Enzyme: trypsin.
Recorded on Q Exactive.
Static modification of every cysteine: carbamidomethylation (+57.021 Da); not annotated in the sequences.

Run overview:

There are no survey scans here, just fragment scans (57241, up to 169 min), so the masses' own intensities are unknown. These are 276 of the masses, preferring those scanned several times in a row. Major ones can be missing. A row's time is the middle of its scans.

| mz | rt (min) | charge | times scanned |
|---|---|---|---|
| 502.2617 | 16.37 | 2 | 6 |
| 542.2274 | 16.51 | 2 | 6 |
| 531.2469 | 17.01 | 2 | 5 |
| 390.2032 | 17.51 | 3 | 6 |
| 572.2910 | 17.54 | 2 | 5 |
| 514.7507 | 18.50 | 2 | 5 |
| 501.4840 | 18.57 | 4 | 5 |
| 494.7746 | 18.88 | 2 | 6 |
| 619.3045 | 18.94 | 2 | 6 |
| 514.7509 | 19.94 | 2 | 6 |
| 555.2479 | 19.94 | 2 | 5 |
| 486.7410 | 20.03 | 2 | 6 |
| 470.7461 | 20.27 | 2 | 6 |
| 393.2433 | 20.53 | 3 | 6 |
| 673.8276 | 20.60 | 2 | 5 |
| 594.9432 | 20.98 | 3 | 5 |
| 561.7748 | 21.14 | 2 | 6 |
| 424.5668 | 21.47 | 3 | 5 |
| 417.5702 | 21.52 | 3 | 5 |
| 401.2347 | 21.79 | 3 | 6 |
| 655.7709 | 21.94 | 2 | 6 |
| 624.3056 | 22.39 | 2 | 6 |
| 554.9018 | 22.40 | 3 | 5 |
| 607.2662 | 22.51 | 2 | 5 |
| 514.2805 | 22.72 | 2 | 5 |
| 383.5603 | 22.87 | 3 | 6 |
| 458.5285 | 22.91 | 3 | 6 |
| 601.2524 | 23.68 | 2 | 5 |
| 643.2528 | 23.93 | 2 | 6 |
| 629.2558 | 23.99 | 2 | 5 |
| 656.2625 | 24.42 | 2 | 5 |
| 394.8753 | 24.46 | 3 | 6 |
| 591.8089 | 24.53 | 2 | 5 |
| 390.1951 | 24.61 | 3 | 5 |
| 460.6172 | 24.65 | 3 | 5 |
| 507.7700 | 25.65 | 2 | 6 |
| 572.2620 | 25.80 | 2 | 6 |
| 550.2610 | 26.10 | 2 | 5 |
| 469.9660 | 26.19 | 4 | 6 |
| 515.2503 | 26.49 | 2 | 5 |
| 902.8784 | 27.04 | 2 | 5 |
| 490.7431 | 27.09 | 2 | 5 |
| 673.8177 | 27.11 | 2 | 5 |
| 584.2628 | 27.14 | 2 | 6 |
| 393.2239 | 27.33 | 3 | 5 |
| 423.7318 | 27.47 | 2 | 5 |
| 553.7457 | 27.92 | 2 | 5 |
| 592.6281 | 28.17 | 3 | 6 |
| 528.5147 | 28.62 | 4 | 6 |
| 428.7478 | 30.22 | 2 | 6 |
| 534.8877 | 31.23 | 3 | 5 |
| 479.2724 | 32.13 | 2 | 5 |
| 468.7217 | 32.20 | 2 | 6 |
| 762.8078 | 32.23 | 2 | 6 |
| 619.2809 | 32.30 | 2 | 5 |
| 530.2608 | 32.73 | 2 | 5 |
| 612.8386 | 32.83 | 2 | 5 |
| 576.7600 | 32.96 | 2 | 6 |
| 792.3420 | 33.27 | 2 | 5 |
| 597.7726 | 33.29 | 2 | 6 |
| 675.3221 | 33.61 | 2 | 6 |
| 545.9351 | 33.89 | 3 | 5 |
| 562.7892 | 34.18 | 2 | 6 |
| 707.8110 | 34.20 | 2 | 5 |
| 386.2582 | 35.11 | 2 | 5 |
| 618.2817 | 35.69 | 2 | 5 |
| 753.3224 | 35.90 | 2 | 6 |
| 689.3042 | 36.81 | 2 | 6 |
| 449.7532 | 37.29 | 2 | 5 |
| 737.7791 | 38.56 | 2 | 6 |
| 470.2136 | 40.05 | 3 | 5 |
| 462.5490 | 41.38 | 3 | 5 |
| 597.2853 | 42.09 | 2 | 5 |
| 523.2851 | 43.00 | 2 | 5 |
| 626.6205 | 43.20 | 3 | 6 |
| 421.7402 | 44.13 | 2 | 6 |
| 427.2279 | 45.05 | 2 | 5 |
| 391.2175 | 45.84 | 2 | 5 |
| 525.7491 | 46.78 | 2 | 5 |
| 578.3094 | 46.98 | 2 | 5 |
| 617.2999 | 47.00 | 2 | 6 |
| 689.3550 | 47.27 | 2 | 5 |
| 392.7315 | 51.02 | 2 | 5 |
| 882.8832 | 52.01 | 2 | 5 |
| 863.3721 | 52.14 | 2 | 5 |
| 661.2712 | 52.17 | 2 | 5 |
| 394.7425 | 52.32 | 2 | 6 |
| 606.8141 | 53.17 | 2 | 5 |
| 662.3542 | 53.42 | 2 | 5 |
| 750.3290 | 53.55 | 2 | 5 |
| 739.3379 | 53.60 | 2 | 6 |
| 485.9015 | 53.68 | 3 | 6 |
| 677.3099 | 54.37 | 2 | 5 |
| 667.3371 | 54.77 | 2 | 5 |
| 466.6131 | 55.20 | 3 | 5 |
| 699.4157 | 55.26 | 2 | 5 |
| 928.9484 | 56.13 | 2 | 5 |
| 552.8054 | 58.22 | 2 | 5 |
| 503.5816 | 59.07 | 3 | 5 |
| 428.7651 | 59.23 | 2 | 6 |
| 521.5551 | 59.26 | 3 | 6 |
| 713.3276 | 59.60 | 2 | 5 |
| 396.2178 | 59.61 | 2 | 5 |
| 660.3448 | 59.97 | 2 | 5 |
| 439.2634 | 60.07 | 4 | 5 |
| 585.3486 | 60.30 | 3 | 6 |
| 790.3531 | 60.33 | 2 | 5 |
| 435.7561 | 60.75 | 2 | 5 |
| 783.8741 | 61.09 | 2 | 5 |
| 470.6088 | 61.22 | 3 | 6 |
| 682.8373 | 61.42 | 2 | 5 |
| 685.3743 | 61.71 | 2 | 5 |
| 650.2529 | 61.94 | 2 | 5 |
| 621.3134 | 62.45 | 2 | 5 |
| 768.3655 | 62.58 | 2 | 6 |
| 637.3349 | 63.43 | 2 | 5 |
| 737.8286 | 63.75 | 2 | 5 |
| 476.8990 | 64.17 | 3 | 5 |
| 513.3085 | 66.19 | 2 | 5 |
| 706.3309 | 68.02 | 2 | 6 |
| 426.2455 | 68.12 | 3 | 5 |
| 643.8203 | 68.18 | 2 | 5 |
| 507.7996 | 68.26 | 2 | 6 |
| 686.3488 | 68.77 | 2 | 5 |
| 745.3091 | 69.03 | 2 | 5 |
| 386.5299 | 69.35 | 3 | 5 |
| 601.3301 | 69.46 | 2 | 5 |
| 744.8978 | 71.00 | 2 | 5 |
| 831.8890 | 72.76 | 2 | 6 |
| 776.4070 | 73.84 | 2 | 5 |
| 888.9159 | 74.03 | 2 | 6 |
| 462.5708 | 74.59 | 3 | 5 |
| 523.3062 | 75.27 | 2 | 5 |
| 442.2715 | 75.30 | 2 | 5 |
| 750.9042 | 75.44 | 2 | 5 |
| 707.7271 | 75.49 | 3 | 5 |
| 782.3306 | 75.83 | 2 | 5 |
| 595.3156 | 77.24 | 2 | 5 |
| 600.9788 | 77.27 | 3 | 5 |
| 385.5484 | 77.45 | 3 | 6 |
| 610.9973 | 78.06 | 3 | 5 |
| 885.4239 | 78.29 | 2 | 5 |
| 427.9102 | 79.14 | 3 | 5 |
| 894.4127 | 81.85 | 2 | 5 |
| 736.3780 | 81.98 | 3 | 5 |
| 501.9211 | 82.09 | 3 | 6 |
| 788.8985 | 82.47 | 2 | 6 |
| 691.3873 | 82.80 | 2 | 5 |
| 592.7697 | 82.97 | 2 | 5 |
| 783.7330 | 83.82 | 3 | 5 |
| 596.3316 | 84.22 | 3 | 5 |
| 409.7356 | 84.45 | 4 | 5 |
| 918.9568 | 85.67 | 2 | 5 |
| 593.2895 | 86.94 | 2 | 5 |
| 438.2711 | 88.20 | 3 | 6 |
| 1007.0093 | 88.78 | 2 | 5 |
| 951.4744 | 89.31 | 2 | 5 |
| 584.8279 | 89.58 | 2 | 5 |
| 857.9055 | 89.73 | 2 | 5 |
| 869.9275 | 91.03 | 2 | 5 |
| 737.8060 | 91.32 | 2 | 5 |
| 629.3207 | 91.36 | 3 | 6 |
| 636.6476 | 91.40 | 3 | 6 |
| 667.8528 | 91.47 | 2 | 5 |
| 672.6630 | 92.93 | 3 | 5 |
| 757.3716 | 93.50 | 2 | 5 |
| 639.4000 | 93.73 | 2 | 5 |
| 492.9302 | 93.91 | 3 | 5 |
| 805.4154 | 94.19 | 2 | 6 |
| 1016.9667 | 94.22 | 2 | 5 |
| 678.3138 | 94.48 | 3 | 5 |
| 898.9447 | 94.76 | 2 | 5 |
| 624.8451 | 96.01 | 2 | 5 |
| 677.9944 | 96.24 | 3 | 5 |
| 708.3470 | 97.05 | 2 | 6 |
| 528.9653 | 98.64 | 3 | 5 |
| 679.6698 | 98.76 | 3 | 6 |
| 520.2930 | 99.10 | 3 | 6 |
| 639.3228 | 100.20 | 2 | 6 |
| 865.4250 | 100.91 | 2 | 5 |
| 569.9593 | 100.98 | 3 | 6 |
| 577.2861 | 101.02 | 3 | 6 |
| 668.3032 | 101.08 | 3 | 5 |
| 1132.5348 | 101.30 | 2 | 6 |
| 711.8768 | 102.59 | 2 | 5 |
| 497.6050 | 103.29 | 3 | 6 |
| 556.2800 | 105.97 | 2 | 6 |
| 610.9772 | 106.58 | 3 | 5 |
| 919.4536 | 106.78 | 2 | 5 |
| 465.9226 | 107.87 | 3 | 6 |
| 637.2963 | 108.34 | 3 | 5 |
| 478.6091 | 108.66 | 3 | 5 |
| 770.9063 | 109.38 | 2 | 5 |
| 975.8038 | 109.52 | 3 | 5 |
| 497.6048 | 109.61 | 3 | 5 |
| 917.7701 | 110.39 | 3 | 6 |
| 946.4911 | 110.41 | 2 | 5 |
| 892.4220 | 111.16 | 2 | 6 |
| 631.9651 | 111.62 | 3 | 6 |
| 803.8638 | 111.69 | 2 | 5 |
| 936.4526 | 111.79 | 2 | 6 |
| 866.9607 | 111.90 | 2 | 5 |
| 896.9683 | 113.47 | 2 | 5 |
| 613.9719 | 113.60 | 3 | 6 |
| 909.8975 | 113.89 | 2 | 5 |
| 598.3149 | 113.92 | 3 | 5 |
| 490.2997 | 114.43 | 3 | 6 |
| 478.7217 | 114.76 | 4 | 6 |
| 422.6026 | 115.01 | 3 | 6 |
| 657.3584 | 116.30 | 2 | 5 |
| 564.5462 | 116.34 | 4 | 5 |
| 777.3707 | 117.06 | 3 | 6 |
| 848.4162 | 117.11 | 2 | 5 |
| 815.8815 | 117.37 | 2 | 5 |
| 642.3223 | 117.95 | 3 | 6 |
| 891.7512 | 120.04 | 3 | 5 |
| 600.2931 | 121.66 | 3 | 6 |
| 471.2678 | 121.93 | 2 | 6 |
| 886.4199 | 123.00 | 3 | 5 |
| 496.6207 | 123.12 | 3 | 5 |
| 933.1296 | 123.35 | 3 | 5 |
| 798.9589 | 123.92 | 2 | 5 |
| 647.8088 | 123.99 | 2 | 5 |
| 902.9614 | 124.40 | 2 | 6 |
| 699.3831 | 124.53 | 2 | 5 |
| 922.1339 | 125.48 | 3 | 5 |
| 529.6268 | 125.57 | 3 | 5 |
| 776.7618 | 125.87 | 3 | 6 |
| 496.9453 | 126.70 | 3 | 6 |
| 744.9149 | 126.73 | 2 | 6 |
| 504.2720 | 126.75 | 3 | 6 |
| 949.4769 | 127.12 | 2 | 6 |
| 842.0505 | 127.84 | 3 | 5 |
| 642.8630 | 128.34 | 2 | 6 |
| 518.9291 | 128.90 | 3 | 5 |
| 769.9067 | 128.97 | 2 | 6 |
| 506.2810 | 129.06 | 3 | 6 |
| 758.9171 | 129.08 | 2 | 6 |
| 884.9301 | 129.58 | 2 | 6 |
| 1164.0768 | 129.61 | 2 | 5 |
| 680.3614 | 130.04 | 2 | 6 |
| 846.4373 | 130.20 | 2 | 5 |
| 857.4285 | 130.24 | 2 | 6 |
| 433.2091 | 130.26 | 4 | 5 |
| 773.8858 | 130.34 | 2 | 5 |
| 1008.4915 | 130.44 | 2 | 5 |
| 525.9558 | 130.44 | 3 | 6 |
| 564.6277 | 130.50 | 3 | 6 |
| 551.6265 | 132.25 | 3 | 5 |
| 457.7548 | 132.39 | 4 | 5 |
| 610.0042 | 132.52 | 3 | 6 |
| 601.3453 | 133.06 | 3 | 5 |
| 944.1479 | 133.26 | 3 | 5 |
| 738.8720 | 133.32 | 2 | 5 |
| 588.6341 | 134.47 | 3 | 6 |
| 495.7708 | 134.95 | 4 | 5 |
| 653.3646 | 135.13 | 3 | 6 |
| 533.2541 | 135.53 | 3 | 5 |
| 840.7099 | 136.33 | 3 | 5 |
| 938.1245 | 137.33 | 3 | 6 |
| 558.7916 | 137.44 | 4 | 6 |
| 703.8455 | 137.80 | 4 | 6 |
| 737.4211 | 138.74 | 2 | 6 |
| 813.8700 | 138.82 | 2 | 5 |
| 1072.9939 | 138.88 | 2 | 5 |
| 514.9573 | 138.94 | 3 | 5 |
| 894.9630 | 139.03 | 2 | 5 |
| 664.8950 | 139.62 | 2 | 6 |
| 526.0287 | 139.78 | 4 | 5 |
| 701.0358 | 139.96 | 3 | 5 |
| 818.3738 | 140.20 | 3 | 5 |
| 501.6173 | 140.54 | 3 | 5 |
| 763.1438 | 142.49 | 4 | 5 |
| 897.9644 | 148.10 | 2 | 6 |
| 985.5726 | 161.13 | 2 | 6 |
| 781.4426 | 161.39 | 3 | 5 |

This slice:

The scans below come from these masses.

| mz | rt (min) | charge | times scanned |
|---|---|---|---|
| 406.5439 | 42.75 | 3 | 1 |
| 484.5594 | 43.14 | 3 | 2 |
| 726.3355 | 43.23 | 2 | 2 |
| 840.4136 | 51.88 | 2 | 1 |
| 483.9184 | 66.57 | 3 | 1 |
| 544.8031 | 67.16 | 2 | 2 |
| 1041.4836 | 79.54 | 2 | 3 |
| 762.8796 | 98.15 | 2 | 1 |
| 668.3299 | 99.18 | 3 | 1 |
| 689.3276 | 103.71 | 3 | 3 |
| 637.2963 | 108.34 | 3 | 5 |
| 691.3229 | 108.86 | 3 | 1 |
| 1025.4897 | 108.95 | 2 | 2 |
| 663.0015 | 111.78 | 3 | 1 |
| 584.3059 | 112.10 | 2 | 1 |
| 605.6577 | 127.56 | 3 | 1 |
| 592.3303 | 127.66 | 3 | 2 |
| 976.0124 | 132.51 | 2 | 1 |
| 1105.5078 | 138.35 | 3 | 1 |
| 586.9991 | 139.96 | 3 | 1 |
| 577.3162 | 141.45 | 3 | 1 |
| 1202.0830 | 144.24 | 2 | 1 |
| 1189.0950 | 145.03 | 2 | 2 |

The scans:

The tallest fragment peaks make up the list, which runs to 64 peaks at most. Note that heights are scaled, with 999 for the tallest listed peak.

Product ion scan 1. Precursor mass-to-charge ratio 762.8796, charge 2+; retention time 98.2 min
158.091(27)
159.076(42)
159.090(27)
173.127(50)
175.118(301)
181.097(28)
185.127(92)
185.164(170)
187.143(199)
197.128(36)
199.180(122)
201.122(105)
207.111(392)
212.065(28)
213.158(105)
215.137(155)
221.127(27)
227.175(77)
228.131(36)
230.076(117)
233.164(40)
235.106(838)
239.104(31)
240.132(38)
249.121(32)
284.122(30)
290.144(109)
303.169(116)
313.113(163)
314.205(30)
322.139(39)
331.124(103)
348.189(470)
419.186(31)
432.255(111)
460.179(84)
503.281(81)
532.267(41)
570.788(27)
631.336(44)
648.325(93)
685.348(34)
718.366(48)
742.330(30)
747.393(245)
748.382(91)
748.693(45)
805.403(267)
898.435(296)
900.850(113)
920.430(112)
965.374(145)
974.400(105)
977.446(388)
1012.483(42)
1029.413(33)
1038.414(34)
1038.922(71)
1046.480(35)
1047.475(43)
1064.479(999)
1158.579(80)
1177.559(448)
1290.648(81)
Annotated peaks:
1064.479: y10
235.106: b2
348.189: b3
1177.559: y11
207.111: a2
977.446: y9
175.118: y1
805.403: y7
185.164: internal VL-28
199.180: internal LL-28
920.430: y8
290.144: y2
213.158: internal VL
201.122: internal LS
185.127: internal AL
1290.648: y12
227.175: internal LL
173.127: internal LS-28
718.366: y6
631.336: y5
532.267: y4
419.186: y3
314.205: internal LLS
158.091: y1-17
Leading candidate: YALLSGDSSVLEDR (prob. 0.99)

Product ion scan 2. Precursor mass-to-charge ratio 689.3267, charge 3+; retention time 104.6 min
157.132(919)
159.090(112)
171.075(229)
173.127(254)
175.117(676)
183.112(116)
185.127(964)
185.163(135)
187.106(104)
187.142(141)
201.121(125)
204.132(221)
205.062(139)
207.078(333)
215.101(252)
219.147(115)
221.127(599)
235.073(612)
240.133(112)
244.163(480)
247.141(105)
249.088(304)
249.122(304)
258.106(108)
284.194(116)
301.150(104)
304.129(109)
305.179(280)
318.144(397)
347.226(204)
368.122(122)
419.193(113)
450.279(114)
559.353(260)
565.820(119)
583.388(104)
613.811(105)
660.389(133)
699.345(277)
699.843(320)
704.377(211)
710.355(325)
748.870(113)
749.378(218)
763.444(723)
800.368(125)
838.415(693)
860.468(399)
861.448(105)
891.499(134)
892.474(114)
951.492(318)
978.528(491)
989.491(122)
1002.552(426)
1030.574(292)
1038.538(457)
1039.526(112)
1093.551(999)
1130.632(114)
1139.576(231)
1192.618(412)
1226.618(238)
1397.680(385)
Annotated peaks:
838.415: y6
175.117: y1
235.073: b2
1038.538: y8
1397.680: y12
207.078: a2
710.355: y5
699.843: y12^2+ isotope
951.492: y7
699.345: y12^2+
1226.618: y10
1139.576: y9
171.075: b2-64
450.279: y3
748.870: y13^2+
258.106: b3-64
613.811: y10^2+
Leading candidate: M[+15.9949]SSTFVGNSTSIQEMFKR (prob. 0.99)

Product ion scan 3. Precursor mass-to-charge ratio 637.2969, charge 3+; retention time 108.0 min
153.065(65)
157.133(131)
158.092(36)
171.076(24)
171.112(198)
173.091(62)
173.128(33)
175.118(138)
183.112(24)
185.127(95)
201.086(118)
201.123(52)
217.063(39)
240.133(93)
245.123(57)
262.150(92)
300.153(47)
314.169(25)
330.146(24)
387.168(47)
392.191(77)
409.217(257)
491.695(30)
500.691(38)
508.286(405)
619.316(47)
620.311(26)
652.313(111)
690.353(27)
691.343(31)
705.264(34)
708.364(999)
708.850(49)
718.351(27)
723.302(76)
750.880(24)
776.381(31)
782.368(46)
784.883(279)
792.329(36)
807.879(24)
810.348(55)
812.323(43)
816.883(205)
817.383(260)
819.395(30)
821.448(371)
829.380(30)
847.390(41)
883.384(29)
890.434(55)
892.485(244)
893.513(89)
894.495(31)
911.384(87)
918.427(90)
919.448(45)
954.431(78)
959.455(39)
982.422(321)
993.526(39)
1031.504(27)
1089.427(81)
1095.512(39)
Annotated peaks:
508.286: y4
409.217: y3
171.112: b2
175.118: y1
262.150: y2
392.191: y3-17
245.123: y2-17
158.092: y1-17
792.329: b7
1031.504: y9
Leading candidate: AVCM[+15.9949]ISNSTAISEVFSR + a sodium ion in place of a proton (+21.982 Da) (site open) (prob. 0.40); alternatively something unlisted (prob. 0.60)

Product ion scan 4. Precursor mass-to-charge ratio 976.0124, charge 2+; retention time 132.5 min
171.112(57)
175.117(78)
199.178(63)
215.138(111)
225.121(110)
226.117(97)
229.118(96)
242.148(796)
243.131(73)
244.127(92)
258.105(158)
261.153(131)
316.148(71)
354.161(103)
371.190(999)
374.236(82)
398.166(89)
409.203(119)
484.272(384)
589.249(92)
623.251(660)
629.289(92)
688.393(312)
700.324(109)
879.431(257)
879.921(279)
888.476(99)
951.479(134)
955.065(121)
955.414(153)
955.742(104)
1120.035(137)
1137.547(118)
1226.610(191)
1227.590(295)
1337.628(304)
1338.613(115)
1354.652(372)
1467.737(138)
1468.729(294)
Annotated peaks:
371.190: b3
242.148: b2
484.272: b4
1354.652: y11
688.393: y6
1337.628: y11-17
258.105: internal QE
1467.737: y12
261.153: y2
215.138: internal EL-28
225.121: b2-17
354.161: b3-17
244.127: y2-17
374.236: y3
243.131: internal EL
Leading candidate: IQELLQEFFDGKELNK (prob. 0.99)

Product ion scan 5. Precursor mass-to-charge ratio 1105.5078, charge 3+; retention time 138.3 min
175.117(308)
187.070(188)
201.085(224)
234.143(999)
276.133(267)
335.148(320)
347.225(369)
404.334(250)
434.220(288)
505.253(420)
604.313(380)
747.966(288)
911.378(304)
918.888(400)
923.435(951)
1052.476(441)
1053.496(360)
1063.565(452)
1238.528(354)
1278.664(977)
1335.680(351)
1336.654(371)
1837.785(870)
Annotated peaks:
234.143: y2
1278.664: y14
1063.565: y11
347.225: y3
1335.680: y15
201.085: b2
Leading candidate: EAENCDAMQGFQVCHSLGGGTGSGMGTLLISK as its M+2 isotope (prob. 0.55); alternatively something unlisted (prob. 0.45)

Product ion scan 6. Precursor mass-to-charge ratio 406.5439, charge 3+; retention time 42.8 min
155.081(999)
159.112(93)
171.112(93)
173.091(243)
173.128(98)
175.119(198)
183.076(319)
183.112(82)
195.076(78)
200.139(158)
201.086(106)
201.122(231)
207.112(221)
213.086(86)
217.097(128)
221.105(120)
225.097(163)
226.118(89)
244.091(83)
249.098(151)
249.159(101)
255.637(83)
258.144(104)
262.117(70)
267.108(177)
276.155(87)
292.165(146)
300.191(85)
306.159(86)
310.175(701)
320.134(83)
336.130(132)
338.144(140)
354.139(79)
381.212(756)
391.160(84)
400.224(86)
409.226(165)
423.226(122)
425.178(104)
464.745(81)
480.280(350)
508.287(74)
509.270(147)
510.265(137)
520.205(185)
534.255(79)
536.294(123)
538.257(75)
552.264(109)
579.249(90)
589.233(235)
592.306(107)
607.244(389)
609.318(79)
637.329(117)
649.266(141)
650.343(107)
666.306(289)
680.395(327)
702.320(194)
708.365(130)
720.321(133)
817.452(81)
Annotated peaks:
381.212: y3
310.175: y2
607.244: b6-18
480.280: y4
680.395: y6
183.076: b2-18
173.091: a2
409.226: y7^2+
509.270: y9^2+
292.165: y2-18
338.144: internal AEH
336.130: internal EHS-18
201.086: b2
425.178: internal AEHS
400.224: y7-18^2+
300.191: internal SLV
320.134: internal AEH-18
817.452: y7
464.745: y8-18^2+
354.139: internal EHS
Leading candidate: EAAEHSLVAYK (prob. 0.99)

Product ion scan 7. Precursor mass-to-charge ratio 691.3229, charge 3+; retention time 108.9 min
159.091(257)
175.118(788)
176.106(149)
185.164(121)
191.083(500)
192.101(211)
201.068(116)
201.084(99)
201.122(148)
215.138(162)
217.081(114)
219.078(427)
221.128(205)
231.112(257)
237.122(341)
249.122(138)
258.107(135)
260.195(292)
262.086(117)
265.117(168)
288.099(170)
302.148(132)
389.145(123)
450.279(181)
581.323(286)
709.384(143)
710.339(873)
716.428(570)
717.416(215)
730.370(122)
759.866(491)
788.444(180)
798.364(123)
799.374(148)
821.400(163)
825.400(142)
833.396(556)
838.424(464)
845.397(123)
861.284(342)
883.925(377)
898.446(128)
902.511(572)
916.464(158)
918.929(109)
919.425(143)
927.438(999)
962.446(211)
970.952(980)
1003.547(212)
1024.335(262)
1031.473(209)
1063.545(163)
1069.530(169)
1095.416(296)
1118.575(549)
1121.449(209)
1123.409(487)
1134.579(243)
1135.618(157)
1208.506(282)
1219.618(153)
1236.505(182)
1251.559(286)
Annotated peaks: no assignments
Leading candidate: unidentified

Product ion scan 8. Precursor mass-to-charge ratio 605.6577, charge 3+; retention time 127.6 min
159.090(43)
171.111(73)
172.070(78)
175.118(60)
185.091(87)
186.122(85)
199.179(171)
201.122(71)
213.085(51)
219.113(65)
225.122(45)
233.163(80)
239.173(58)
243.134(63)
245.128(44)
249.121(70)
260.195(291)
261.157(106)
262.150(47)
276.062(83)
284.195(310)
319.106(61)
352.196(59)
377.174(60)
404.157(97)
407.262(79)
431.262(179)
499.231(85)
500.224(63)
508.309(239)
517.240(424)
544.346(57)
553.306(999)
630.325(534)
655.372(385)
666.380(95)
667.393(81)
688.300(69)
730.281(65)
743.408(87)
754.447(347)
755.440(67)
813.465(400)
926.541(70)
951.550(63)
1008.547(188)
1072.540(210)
Annotated peaks:
630.325: b5
517.240: b4
655.372: y5
754.447: y6
284.195: internal IIG
260.195: y2
508.309: y4
1072.540: y10
1008.547: y10-64
261.157: internal FL
404.157: b3
743.408: b6
499.231: b4-18
276.062: b2
233.163: internal FL-28
407.262: y3
172.070: internal GGG
171.111: internal IG
249.121: internal FT
319.106: internal GGGM[+15.9949]
Leading candidate: CDKLIIGGGM[+15.9949]VFTFLK (prob. 0.99)

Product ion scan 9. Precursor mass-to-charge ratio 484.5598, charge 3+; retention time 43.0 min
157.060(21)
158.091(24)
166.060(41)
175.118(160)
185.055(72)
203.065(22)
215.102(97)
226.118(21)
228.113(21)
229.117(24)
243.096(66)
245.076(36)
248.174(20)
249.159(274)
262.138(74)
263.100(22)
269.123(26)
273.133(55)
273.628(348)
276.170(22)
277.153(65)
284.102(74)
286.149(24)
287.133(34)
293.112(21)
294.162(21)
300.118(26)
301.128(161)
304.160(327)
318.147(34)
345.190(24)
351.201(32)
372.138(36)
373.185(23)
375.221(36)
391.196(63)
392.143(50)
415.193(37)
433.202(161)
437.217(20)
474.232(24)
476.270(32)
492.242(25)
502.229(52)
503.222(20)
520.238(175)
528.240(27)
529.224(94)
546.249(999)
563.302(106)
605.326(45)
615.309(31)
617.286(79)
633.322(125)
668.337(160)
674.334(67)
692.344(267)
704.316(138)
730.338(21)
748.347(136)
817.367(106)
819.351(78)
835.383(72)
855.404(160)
Annotated peaks:
546.249: y4
273.628: y4^2+
304.160: y2
520.238: b4
433.202: y3
175.118: y1
704.316: y6
748.347: b6
633.322: b5
817.367: b7-18
215.102: internal P[+15.9949]E-28
529.224: y4-17
617.286: y5
819.351: y7
835.383: b7
185.055: internal DS-18
243.096: internal P[+15.9949]E
391.196: b3
502.229: b4-18
392.143: internal FDE
605.326: a5
415.193: y3-18
245.076: internal DE
372.138: internal P[+15.9949]EE
287.133: y2-17
615.309: b5-18
528.240: y4-18
492.242: a4
229.117: internal ID
286.149: y2-18
158.091: y1-17
373.185: b3-18
276.170: b2
203.065: internal DS
263.100: internal FD
730.338: b6-18
248.174: a2
Leading candidate: KFDEIDSAP[+15.9949]EER (prob. 0.90)

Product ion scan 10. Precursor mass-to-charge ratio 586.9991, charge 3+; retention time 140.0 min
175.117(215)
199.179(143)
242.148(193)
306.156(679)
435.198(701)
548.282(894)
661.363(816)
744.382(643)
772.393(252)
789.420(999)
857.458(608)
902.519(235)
Annotated peaks:
789.420: y6
548.282: y4
661.363: y5
435.198: y3
306.156: y2
744.382: b8
857.458: b9
772.393: y6-17
175.117: y1
242.148: internal LQ
Leading candidate: IKGSTGEALLQLLEMR (prob. 0.99)

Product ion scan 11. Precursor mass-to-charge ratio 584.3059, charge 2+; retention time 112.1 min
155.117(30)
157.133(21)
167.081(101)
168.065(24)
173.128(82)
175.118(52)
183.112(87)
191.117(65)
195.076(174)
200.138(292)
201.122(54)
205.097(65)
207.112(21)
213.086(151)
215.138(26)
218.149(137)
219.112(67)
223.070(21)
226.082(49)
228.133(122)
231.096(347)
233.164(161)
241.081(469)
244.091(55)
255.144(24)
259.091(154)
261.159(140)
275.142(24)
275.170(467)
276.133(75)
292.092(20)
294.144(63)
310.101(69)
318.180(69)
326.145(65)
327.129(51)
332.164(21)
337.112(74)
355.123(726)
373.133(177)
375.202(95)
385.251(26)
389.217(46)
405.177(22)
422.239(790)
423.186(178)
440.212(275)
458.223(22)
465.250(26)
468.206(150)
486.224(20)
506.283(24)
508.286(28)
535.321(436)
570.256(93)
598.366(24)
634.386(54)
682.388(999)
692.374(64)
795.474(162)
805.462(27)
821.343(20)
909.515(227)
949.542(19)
Annotated peaks:
682.388: y6
422.239: y4
355.123: b3-18
241.081: b2-18
275.170: y3
535.321: y5
231.096: a2
200.138: y2-18
909.515: y8
373.133: b3
795.474: y7
233.164: internal IF-28
259.091: b2
468.206: b4-18
261.159: internal IF
218.149: y2
228.133: internal NI
375.202: internal NIF
276.133: internal FGA
318.180: internal IFG
205.097: internal FG
244.091: internal EN
201.122: y2-17
226.082: internal EN-18
389.217: internal IFGA
465.250: internal FIFG
Leading candidate: EENIFIFGAK (prob. 0.99)

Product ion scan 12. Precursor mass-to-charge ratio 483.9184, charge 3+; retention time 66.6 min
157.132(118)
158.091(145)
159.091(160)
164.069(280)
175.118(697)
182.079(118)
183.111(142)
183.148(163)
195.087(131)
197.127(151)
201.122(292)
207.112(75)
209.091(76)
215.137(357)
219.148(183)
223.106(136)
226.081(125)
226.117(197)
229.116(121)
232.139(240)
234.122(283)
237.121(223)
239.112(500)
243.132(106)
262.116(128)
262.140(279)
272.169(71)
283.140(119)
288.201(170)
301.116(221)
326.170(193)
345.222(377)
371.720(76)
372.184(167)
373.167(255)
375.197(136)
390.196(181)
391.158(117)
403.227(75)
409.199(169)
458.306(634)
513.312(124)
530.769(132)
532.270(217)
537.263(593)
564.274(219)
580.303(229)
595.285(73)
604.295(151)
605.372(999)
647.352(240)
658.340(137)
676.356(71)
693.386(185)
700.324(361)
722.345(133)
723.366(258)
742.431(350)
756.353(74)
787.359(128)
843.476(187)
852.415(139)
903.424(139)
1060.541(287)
Annotated peaks:
605.372: y5
175.118: y1
458.306: y4
345.222: y3
742.431: y6
232.139: y2
226.117: b2-17
843.476: y7
158.091: y1-17
530.769: y9^2+
371.720: y6^2+
Leading candidate: KNFGCTHFIIGR (prob. 0.99)

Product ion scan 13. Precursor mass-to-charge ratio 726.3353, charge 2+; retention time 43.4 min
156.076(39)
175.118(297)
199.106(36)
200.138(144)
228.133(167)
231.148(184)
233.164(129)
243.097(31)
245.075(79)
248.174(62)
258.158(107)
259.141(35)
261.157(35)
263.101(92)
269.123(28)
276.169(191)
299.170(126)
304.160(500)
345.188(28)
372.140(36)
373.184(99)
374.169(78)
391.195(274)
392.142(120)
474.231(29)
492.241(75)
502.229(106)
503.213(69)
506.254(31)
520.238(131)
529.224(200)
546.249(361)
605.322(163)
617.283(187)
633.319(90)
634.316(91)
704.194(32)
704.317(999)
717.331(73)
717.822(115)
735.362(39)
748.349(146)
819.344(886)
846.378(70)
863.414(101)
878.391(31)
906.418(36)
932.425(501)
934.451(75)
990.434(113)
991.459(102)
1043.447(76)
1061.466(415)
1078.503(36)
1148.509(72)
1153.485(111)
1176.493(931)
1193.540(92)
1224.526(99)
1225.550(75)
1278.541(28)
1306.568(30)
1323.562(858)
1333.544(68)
Same neutral mass as scan 9, at another charge and at about the same time. Shared peaks include that scan's b5, b6, y1, y2, y4, y5, y6 and y7.
Annotated peaks:
704.317: y6
1176.493: y10
819.344: y7
1323.562: y11
932.425: y8
304.160: y2
1061.466: y9
546.249: y4
175.118: y1
391.195: b3
529.224: y4-17
276.169: b2
617.283: y5
605.322: a5
748.349: b6
520.238: b4
392.142: internal FDE
717.822: prec-17^2+
258.158: b2-18
502.229: b4-18
373.184: b3-18
263.101: internal FD
633.319: b5
245.075: internal DE
374.169: b3-17
492.241: a4
717.331: prec-18^2+
1148.509: b10
503.213: b4-17
248.174: a2
906.418: b8
372.140: internal P[+15.9949]EE
259.141: b2-17
243.097: internal P[+15.9949]E
Leading candidate: KFDEIDSAP[+15.9949]EER (prob. 0.75); alternatively something unlisted (prob. 0.25)

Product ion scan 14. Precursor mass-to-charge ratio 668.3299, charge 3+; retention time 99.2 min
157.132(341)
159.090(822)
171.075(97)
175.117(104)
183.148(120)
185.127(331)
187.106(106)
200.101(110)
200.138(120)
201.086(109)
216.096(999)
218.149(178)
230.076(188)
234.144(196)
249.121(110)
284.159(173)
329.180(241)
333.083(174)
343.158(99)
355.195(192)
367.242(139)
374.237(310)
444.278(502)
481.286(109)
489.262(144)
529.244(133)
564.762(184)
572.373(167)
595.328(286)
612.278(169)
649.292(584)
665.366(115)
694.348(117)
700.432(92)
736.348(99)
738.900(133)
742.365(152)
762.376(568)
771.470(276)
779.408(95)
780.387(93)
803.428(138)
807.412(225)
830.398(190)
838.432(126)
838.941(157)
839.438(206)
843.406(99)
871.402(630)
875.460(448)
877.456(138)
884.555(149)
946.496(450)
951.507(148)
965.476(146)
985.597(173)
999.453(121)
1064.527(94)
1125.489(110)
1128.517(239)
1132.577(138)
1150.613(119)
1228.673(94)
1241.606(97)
Annotated peaks:
159.090: imm(W)
871.402: b7
649.292: y6
762.376: y7
946.496: y9
875.460: y8
157.132: internal AL-28
185.127: internal AL
374.237: y4
595.328: b5
1128.517: b9
564.762: b9^2+
218.149: y2
333.083: internal CDG
742.365: b6
489.262: y5
367.242: b3
1132.577: y10
529.244: b8^2+
200.138: y2-18
481.286: b4
175.117: b3-18^2+
343.158: internal DGVA
843.406: a7
1241.606: b10
Leading candidate: RPINNM[+15.9949]EWALLCDGVAK (prob. 0.99)

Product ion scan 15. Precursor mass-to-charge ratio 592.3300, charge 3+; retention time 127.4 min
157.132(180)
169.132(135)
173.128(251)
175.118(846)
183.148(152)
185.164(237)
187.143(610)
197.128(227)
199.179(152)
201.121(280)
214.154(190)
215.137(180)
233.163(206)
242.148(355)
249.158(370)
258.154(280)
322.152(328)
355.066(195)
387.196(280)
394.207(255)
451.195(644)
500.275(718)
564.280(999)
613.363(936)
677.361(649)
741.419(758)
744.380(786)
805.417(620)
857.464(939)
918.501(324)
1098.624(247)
Compared with scan 10, the neutral mass is about 15.99 Da heavier. Shared peaks include that scan's b8, b9 and y1. Moved by the same mass: that scan's y2 to 322.152, y3 to 451.195, y4 to 564.280, y5 to 677.361, y6 to 805.417.
Annotated peaks:
564.280: y4
857.464: b9
613.363: y5-64
175.118: y1
744.380: b8
741.419: y6-64
500.275: y4-64
677.361: y5
451.195: y3
805.417: y6
242.148: internal LQ
322.152: y2
918.501: y7
258.154: y2-64
387.196: y3-64
394.207: y6-18^2+
214.154: internal LQ-28
Leading candidate: IKGSTGEALLQLLEM[+15.9949]R (prob. 0.99)

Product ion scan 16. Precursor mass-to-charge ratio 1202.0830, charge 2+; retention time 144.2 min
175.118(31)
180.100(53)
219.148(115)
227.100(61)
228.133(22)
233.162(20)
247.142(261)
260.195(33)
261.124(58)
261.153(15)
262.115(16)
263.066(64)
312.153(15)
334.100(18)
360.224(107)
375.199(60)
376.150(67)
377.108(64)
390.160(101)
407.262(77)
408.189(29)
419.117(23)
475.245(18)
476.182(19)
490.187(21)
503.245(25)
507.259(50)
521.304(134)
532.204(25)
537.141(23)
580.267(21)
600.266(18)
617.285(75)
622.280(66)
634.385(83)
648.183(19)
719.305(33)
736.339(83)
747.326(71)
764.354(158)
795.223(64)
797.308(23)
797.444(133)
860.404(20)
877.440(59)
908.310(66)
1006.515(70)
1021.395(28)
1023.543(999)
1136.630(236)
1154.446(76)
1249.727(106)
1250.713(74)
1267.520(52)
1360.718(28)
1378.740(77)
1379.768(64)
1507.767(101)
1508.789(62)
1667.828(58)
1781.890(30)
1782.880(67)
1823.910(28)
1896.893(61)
Annotated peaks: no assignments
Leading candidate: not identified

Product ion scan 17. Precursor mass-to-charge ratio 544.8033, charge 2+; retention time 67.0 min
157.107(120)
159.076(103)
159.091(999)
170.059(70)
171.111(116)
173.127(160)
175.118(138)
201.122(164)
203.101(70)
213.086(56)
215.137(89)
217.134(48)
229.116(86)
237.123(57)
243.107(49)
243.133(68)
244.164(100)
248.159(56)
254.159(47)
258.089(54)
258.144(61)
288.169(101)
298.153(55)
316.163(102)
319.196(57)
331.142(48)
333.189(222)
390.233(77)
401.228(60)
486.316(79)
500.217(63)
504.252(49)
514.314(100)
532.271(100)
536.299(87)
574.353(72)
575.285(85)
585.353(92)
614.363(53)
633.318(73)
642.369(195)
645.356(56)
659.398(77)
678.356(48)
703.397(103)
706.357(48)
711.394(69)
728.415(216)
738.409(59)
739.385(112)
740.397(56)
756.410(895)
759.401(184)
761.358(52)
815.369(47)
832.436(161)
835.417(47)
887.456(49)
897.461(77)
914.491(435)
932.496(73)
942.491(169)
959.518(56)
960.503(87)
Annotated peaks:
159.091: imm(W)
756.410: b7
914.491: a8
333.189: y2
728.415: a7
642.369: b6
942.491: b8
739.385: b7-17
316.163: y2-17
514.314: b4
585.353: b5
575.285: y5
486.316: a4
932.496: y8
401.228: b3
738.409: b7-18
243.107: internal AGN
504.252: y4
254.159: b2
Leading candidate: RPFIAGNWK (prob. 0.99)

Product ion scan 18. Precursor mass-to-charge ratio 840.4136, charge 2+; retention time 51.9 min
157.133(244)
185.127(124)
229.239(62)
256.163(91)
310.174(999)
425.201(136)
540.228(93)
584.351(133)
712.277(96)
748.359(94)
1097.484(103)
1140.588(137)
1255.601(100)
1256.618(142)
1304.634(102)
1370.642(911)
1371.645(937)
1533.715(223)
Annotated peaks:
310.174: y2
1371.645: b11 isotope
1370.642: b11
1533.715: b12
425.201: y3
1255.601: b10
Leading candidate: FTADELRRIMDYK with a sodium ion in place of a proton (+21.982 Da); the site is not settled (prob. 0.40); alternatively something unlisted (prob. 0.60)

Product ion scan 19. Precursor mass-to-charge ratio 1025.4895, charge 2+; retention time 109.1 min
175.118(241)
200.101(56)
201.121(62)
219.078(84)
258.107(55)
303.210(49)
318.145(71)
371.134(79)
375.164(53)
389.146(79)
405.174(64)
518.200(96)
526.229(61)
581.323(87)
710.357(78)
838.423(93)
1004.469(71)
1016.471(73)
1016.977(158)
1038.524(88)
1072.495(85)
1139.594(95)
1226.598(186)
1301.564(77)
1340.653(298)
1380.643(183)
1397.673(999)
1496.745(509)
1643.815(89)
Against scan 2, the neutral mass is about 15.99 Da lighter. The peaks in common include that scan's y1, y5, y6, y8, y9, y10 and y12. Shifted by that mass: that scan's b2 to 219.078.
Annotated peaks:
1397.673: y12
1496.745: y13
1340.653: y11
175.118: y1
1226.598: y10
1380.643: y12-17
1016.977: prec-17^2+
1139.594: y9
838.423: y6
1643.815: y14
1038.524: y8
581.323: y4
219.078: b2
389.146: b4-18
710.357: y5
1016.471: prec-18^2+
201.121: internal SI
258.107: internal QE
303.210: y2
Leading candidate: MSSTFVGNSTSIQEMFKR (prob. 0.99)

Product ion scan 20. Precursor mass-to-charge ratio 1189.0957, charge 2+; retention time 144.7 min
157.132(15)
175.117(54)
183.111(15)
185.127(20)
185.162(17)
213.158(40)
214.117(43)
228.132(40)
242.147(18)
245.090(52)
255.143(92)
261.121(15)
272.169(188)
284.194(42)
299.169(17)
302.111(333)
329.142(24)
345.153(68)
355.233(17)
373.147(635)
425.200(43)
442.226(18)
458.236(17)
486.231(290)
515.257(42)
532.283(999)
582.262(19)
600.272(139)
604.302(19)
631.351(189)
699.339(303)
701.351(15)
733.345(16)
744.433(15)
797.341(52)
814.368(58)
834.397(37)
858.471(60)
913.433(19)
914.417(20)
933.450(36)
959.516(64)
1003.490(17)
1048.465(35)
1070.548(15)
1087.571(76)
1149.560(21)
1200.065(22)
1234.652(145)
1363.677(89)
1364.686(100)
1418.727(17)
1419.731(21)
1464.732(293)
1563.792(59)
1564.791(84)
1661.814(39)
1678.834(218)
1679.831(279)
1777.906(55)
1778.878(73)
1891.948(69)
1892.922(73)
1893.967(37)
Annotated peaks:
532.283: y4
373.147: b4
302.111: b3
699.339: b7
1464.732: y12
486.231: b5
1679.831: y14 isotope
1678.834: y14
631.351: y5
272.169: y2
1234.652: y10
600.272: b6
1364.686: y11 isotope
255.143: y2-17
1363.677: y11
1564.791: y13 isotope
1087.571: y9
1891.948: y16
345.153: a4
959.516: y8
858.471: y7
1563.792: y13
814.368: b8
1777.906: y15
175.117: y1
245.090: b2
797.341: b8-17
214.117: internal NV
515.257: y4-17
213.158: internal LV
228.132: internal LN
1661.814: y14-17
329.142: internal NVD
185.127: internal AL
913.433: b9
582.262: b6-18
442.226: internal LNVD
242.147: internal GAL
458.236: a5
299.169: internal ALN
185.162: internal LV-28
1070.548: y9-17
157.132: internal AL-28
261.121: internal PY
744.433: y6
Leading candidate: FD[-18.0106]GALNVDVTEFQTNLVPYPR (prob. 0.90)

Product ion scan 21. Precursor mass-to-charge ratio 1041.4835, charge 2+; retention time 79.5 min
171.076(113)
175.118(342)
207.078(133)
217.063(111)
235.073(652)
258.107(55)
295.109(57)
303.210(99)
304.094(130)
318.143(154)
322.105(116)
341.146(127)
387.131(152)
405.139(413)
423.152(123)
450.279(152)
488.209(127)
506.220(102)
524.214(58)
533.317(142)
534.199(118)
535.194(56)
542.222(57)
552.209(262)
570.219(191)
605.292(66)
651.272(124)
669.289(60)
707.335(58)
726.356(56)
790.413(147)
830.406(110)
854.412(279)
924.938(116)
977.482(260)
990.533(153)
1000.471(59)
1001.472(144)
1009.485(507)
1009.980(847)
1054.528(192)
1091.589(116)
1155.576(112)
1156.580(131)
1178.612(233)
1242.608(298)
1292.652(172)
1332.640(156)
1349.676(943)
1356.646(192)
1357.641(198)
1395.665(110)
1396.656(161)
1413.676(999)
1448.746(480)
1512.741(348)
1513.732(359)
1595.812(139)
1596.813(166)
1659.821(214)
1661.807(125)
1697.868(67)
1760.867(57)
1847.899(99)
Against scan 2, the neutral mass is about 15.99 Da heavier. Shared peaks include that scan's b2, y1 and y3. Shifted by that mass: that scan's y5 to 726.356, y6 to 854.412, y8 to 1054.528, y9 to 1155.576, y10 to 1242.608.
Annotated peaks:
1413.676: y12
1349.676: y12-64
1009.980: prec-64^2+ isotope
235.073: b2
1009.485: prec-64^2+
1448.746: y13-64
405.139: b4-18
1513.732: y13 isotope
1512.741: y13
175.118: y1
1242.608: y10
854.412: y6
552.209: b5-18
1178.612: y10-64
1659.821: y14
1357.641: y11 isotope
1356.646: y11
1054.528: y8
570.219: b5
1292.652: y11-64
1596.813: y14-64 isotope
1396.656: y12-17
990.533: y8-64
450.279: y3
790.413: y6-64
533.317: y4-64
1595.812: y14-64
207.078: a2
1156.580: y9 isotope
304.094: b3-18
651.272: b6-18
423.152: b4
322.105: b3
171.076: b2-64
1155.576: y9
217.063: b2-18
830.406: y14^2+
1395.665: y12-18
506.220: b5-64
1847.899: y16
303.210: y2
605.292: b6-64
669.289: b6
707.335: y12^2+
295.109: internal M[+15.9949]F
1760.867: y15
542.222: a5
726.356: y5
258.107: b3-64
Leading candidate: M[+15.9949]SSTFVGNSTSIQEM[+15.9949]FKR (prob. 0.99)

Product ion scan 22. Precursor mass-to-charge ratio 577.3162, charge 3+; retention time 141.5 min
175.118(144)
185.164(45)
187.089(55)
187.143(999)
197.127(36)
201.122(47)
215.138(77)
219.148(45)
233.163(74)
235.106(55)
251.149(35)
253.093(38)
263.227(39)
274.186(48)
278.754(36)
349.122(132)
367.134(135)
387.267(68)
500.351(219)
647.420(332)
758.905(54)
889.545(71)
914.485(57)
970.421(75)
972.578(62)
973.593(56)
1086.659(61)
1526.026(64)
Annotated peaks:
187.143: a2
647.420: y5
500.351: y4
175.118: y1
367.134: internal NDH
215.138: b2
970.421: b8
889.545: y7
387.267: y3
972.578: y8-64
274.186: y2
253.093: internal DH
197.127: b2-18
251.149: internal HL
Leading candidate: TINDHLM[+15.9949]ELFLLVR (prob. 0.95)

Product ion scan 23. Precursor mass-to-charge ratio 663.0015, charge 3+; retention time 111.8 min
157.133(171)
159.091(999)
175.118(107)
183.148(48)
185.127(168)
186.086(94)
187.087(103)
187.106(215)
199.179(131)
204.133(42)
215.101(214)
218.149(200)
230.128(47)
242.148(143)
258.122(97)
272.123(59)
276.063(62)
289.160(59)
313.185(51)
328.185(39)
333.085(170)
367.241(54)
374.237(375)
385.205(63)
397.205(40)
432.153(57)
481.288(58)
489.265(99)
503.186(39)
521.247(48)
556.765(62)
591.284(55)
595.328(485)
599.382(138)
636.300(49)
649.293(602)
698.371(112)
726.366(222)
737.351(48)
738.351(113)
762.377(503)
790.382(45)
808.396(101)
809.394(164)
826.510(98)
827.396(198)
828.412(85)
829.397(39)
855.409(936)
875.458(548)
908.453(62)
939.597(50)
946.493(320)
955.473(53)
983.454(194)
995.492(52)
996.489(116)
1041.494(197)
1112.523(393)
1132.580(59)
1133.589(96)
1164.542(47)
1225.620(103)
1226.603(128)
Relative to scan 14, the neutral mass is about 15.99 Da lighter. Shared peaks include that scan's y2, y4, y5, y6, y7, y8, y9 and y10. Moved by the same mass, divided by the ion's charge: scan 14's b6 to 726.366, b7 to 855.409, b8^2+ to 521.247, b9 to 1112.523, b9^2+ to 556.765.
Annotated peaks:
159.091: imm(W)
855.409: b7
649.293: y6
875.458: y8
762.377: y7
595.328: b5
1112.523: b9
374.237: y4
946.493: y9
726.366: b6
218.149: y2
1041.494: b8
157.133: internal AL-28
333.085: internal CDG
185.127: internal AL
698.371: a6
175.118: b3-18^2+
1225.620: b10
489.265: y5
258.122: internal WA
276.063: internal CD
556.765: b9^2+
272.123: internal DGV
289.160: b5-18^2+
1132.580: y10
481.288: b4
432.153: internal CDGV
367.241: b3
521.247: b8^2+
230.128: internal WA-28
Leading candidate: RPINNMEWALLCDGVAK (prob. 0.99)

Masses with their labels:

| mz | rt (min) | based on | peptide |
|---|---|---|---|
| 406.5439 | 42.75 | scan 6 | EAAEHSLVAYK |
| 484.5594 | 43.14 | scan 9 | KFDEIDSAP[+15.9949]EER |
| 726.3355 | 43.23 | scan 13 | KFDEIDSAP[+15.9949]EER (uncertain) |
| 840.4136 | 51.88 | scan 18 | FTADELRRIMDYK plus a sodium ion in place of a proton (+21.982 Da), site not determined (only a guess) |
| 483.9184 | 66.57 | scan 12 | KNFGCTHFIIGR |
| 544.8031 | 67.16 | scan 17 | RPFIAGNWK |
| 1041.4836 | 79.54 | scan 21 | M[+15.9949]SSTFVGNSTSIQEM[+15.9949]FKR |
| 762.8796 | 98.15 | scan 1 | YALLSGDSSVLEDR |
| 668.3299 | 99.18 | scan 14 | RPINNM[+15.9949]EWALLCDGVAK |
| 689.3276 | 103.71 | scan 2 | M[+15.9949]SSTFVGNSTSIQEMFKR |
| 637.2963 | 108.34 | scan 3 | AVCM[+15.9949]ISNSTAISEVFSR plus a sodium ion in place of a proton (+21.982 Da), site not determined (only a guess) |
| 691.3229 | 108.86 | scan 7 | no label |
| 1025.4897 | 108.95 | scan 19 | MSSTFVGNSTSIQEMFKR |
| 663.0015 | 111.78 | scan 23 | RPINNMEWALLCDGVAK |
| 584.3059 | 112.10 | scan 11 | EENIFIFGAK |
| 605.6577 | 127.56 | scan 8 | CDKLIIGGGM[+15.9949]VFTFLK |
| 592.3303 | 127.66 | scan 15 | IKGSTGEALLQLLEM[+15.9949]R |
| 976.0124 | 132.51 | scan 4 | IQELLQEFFDGKELNK |
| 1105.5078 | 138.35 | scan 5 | EAENCDAMQGFQVCHSLGGGTGSGMGTLLISK as its M+2 isotope (uncertain) |
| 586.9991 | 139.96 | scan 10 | IKGSTGEALLQLLEMR |
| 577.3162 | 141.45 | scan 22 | TINDHLM[+15.9949]ELFLLVR |
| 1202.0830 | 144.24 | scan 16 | no label |
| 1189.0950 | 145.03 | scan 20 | FD[-18.0106]GALNVDVTEFQTNLVPYPR |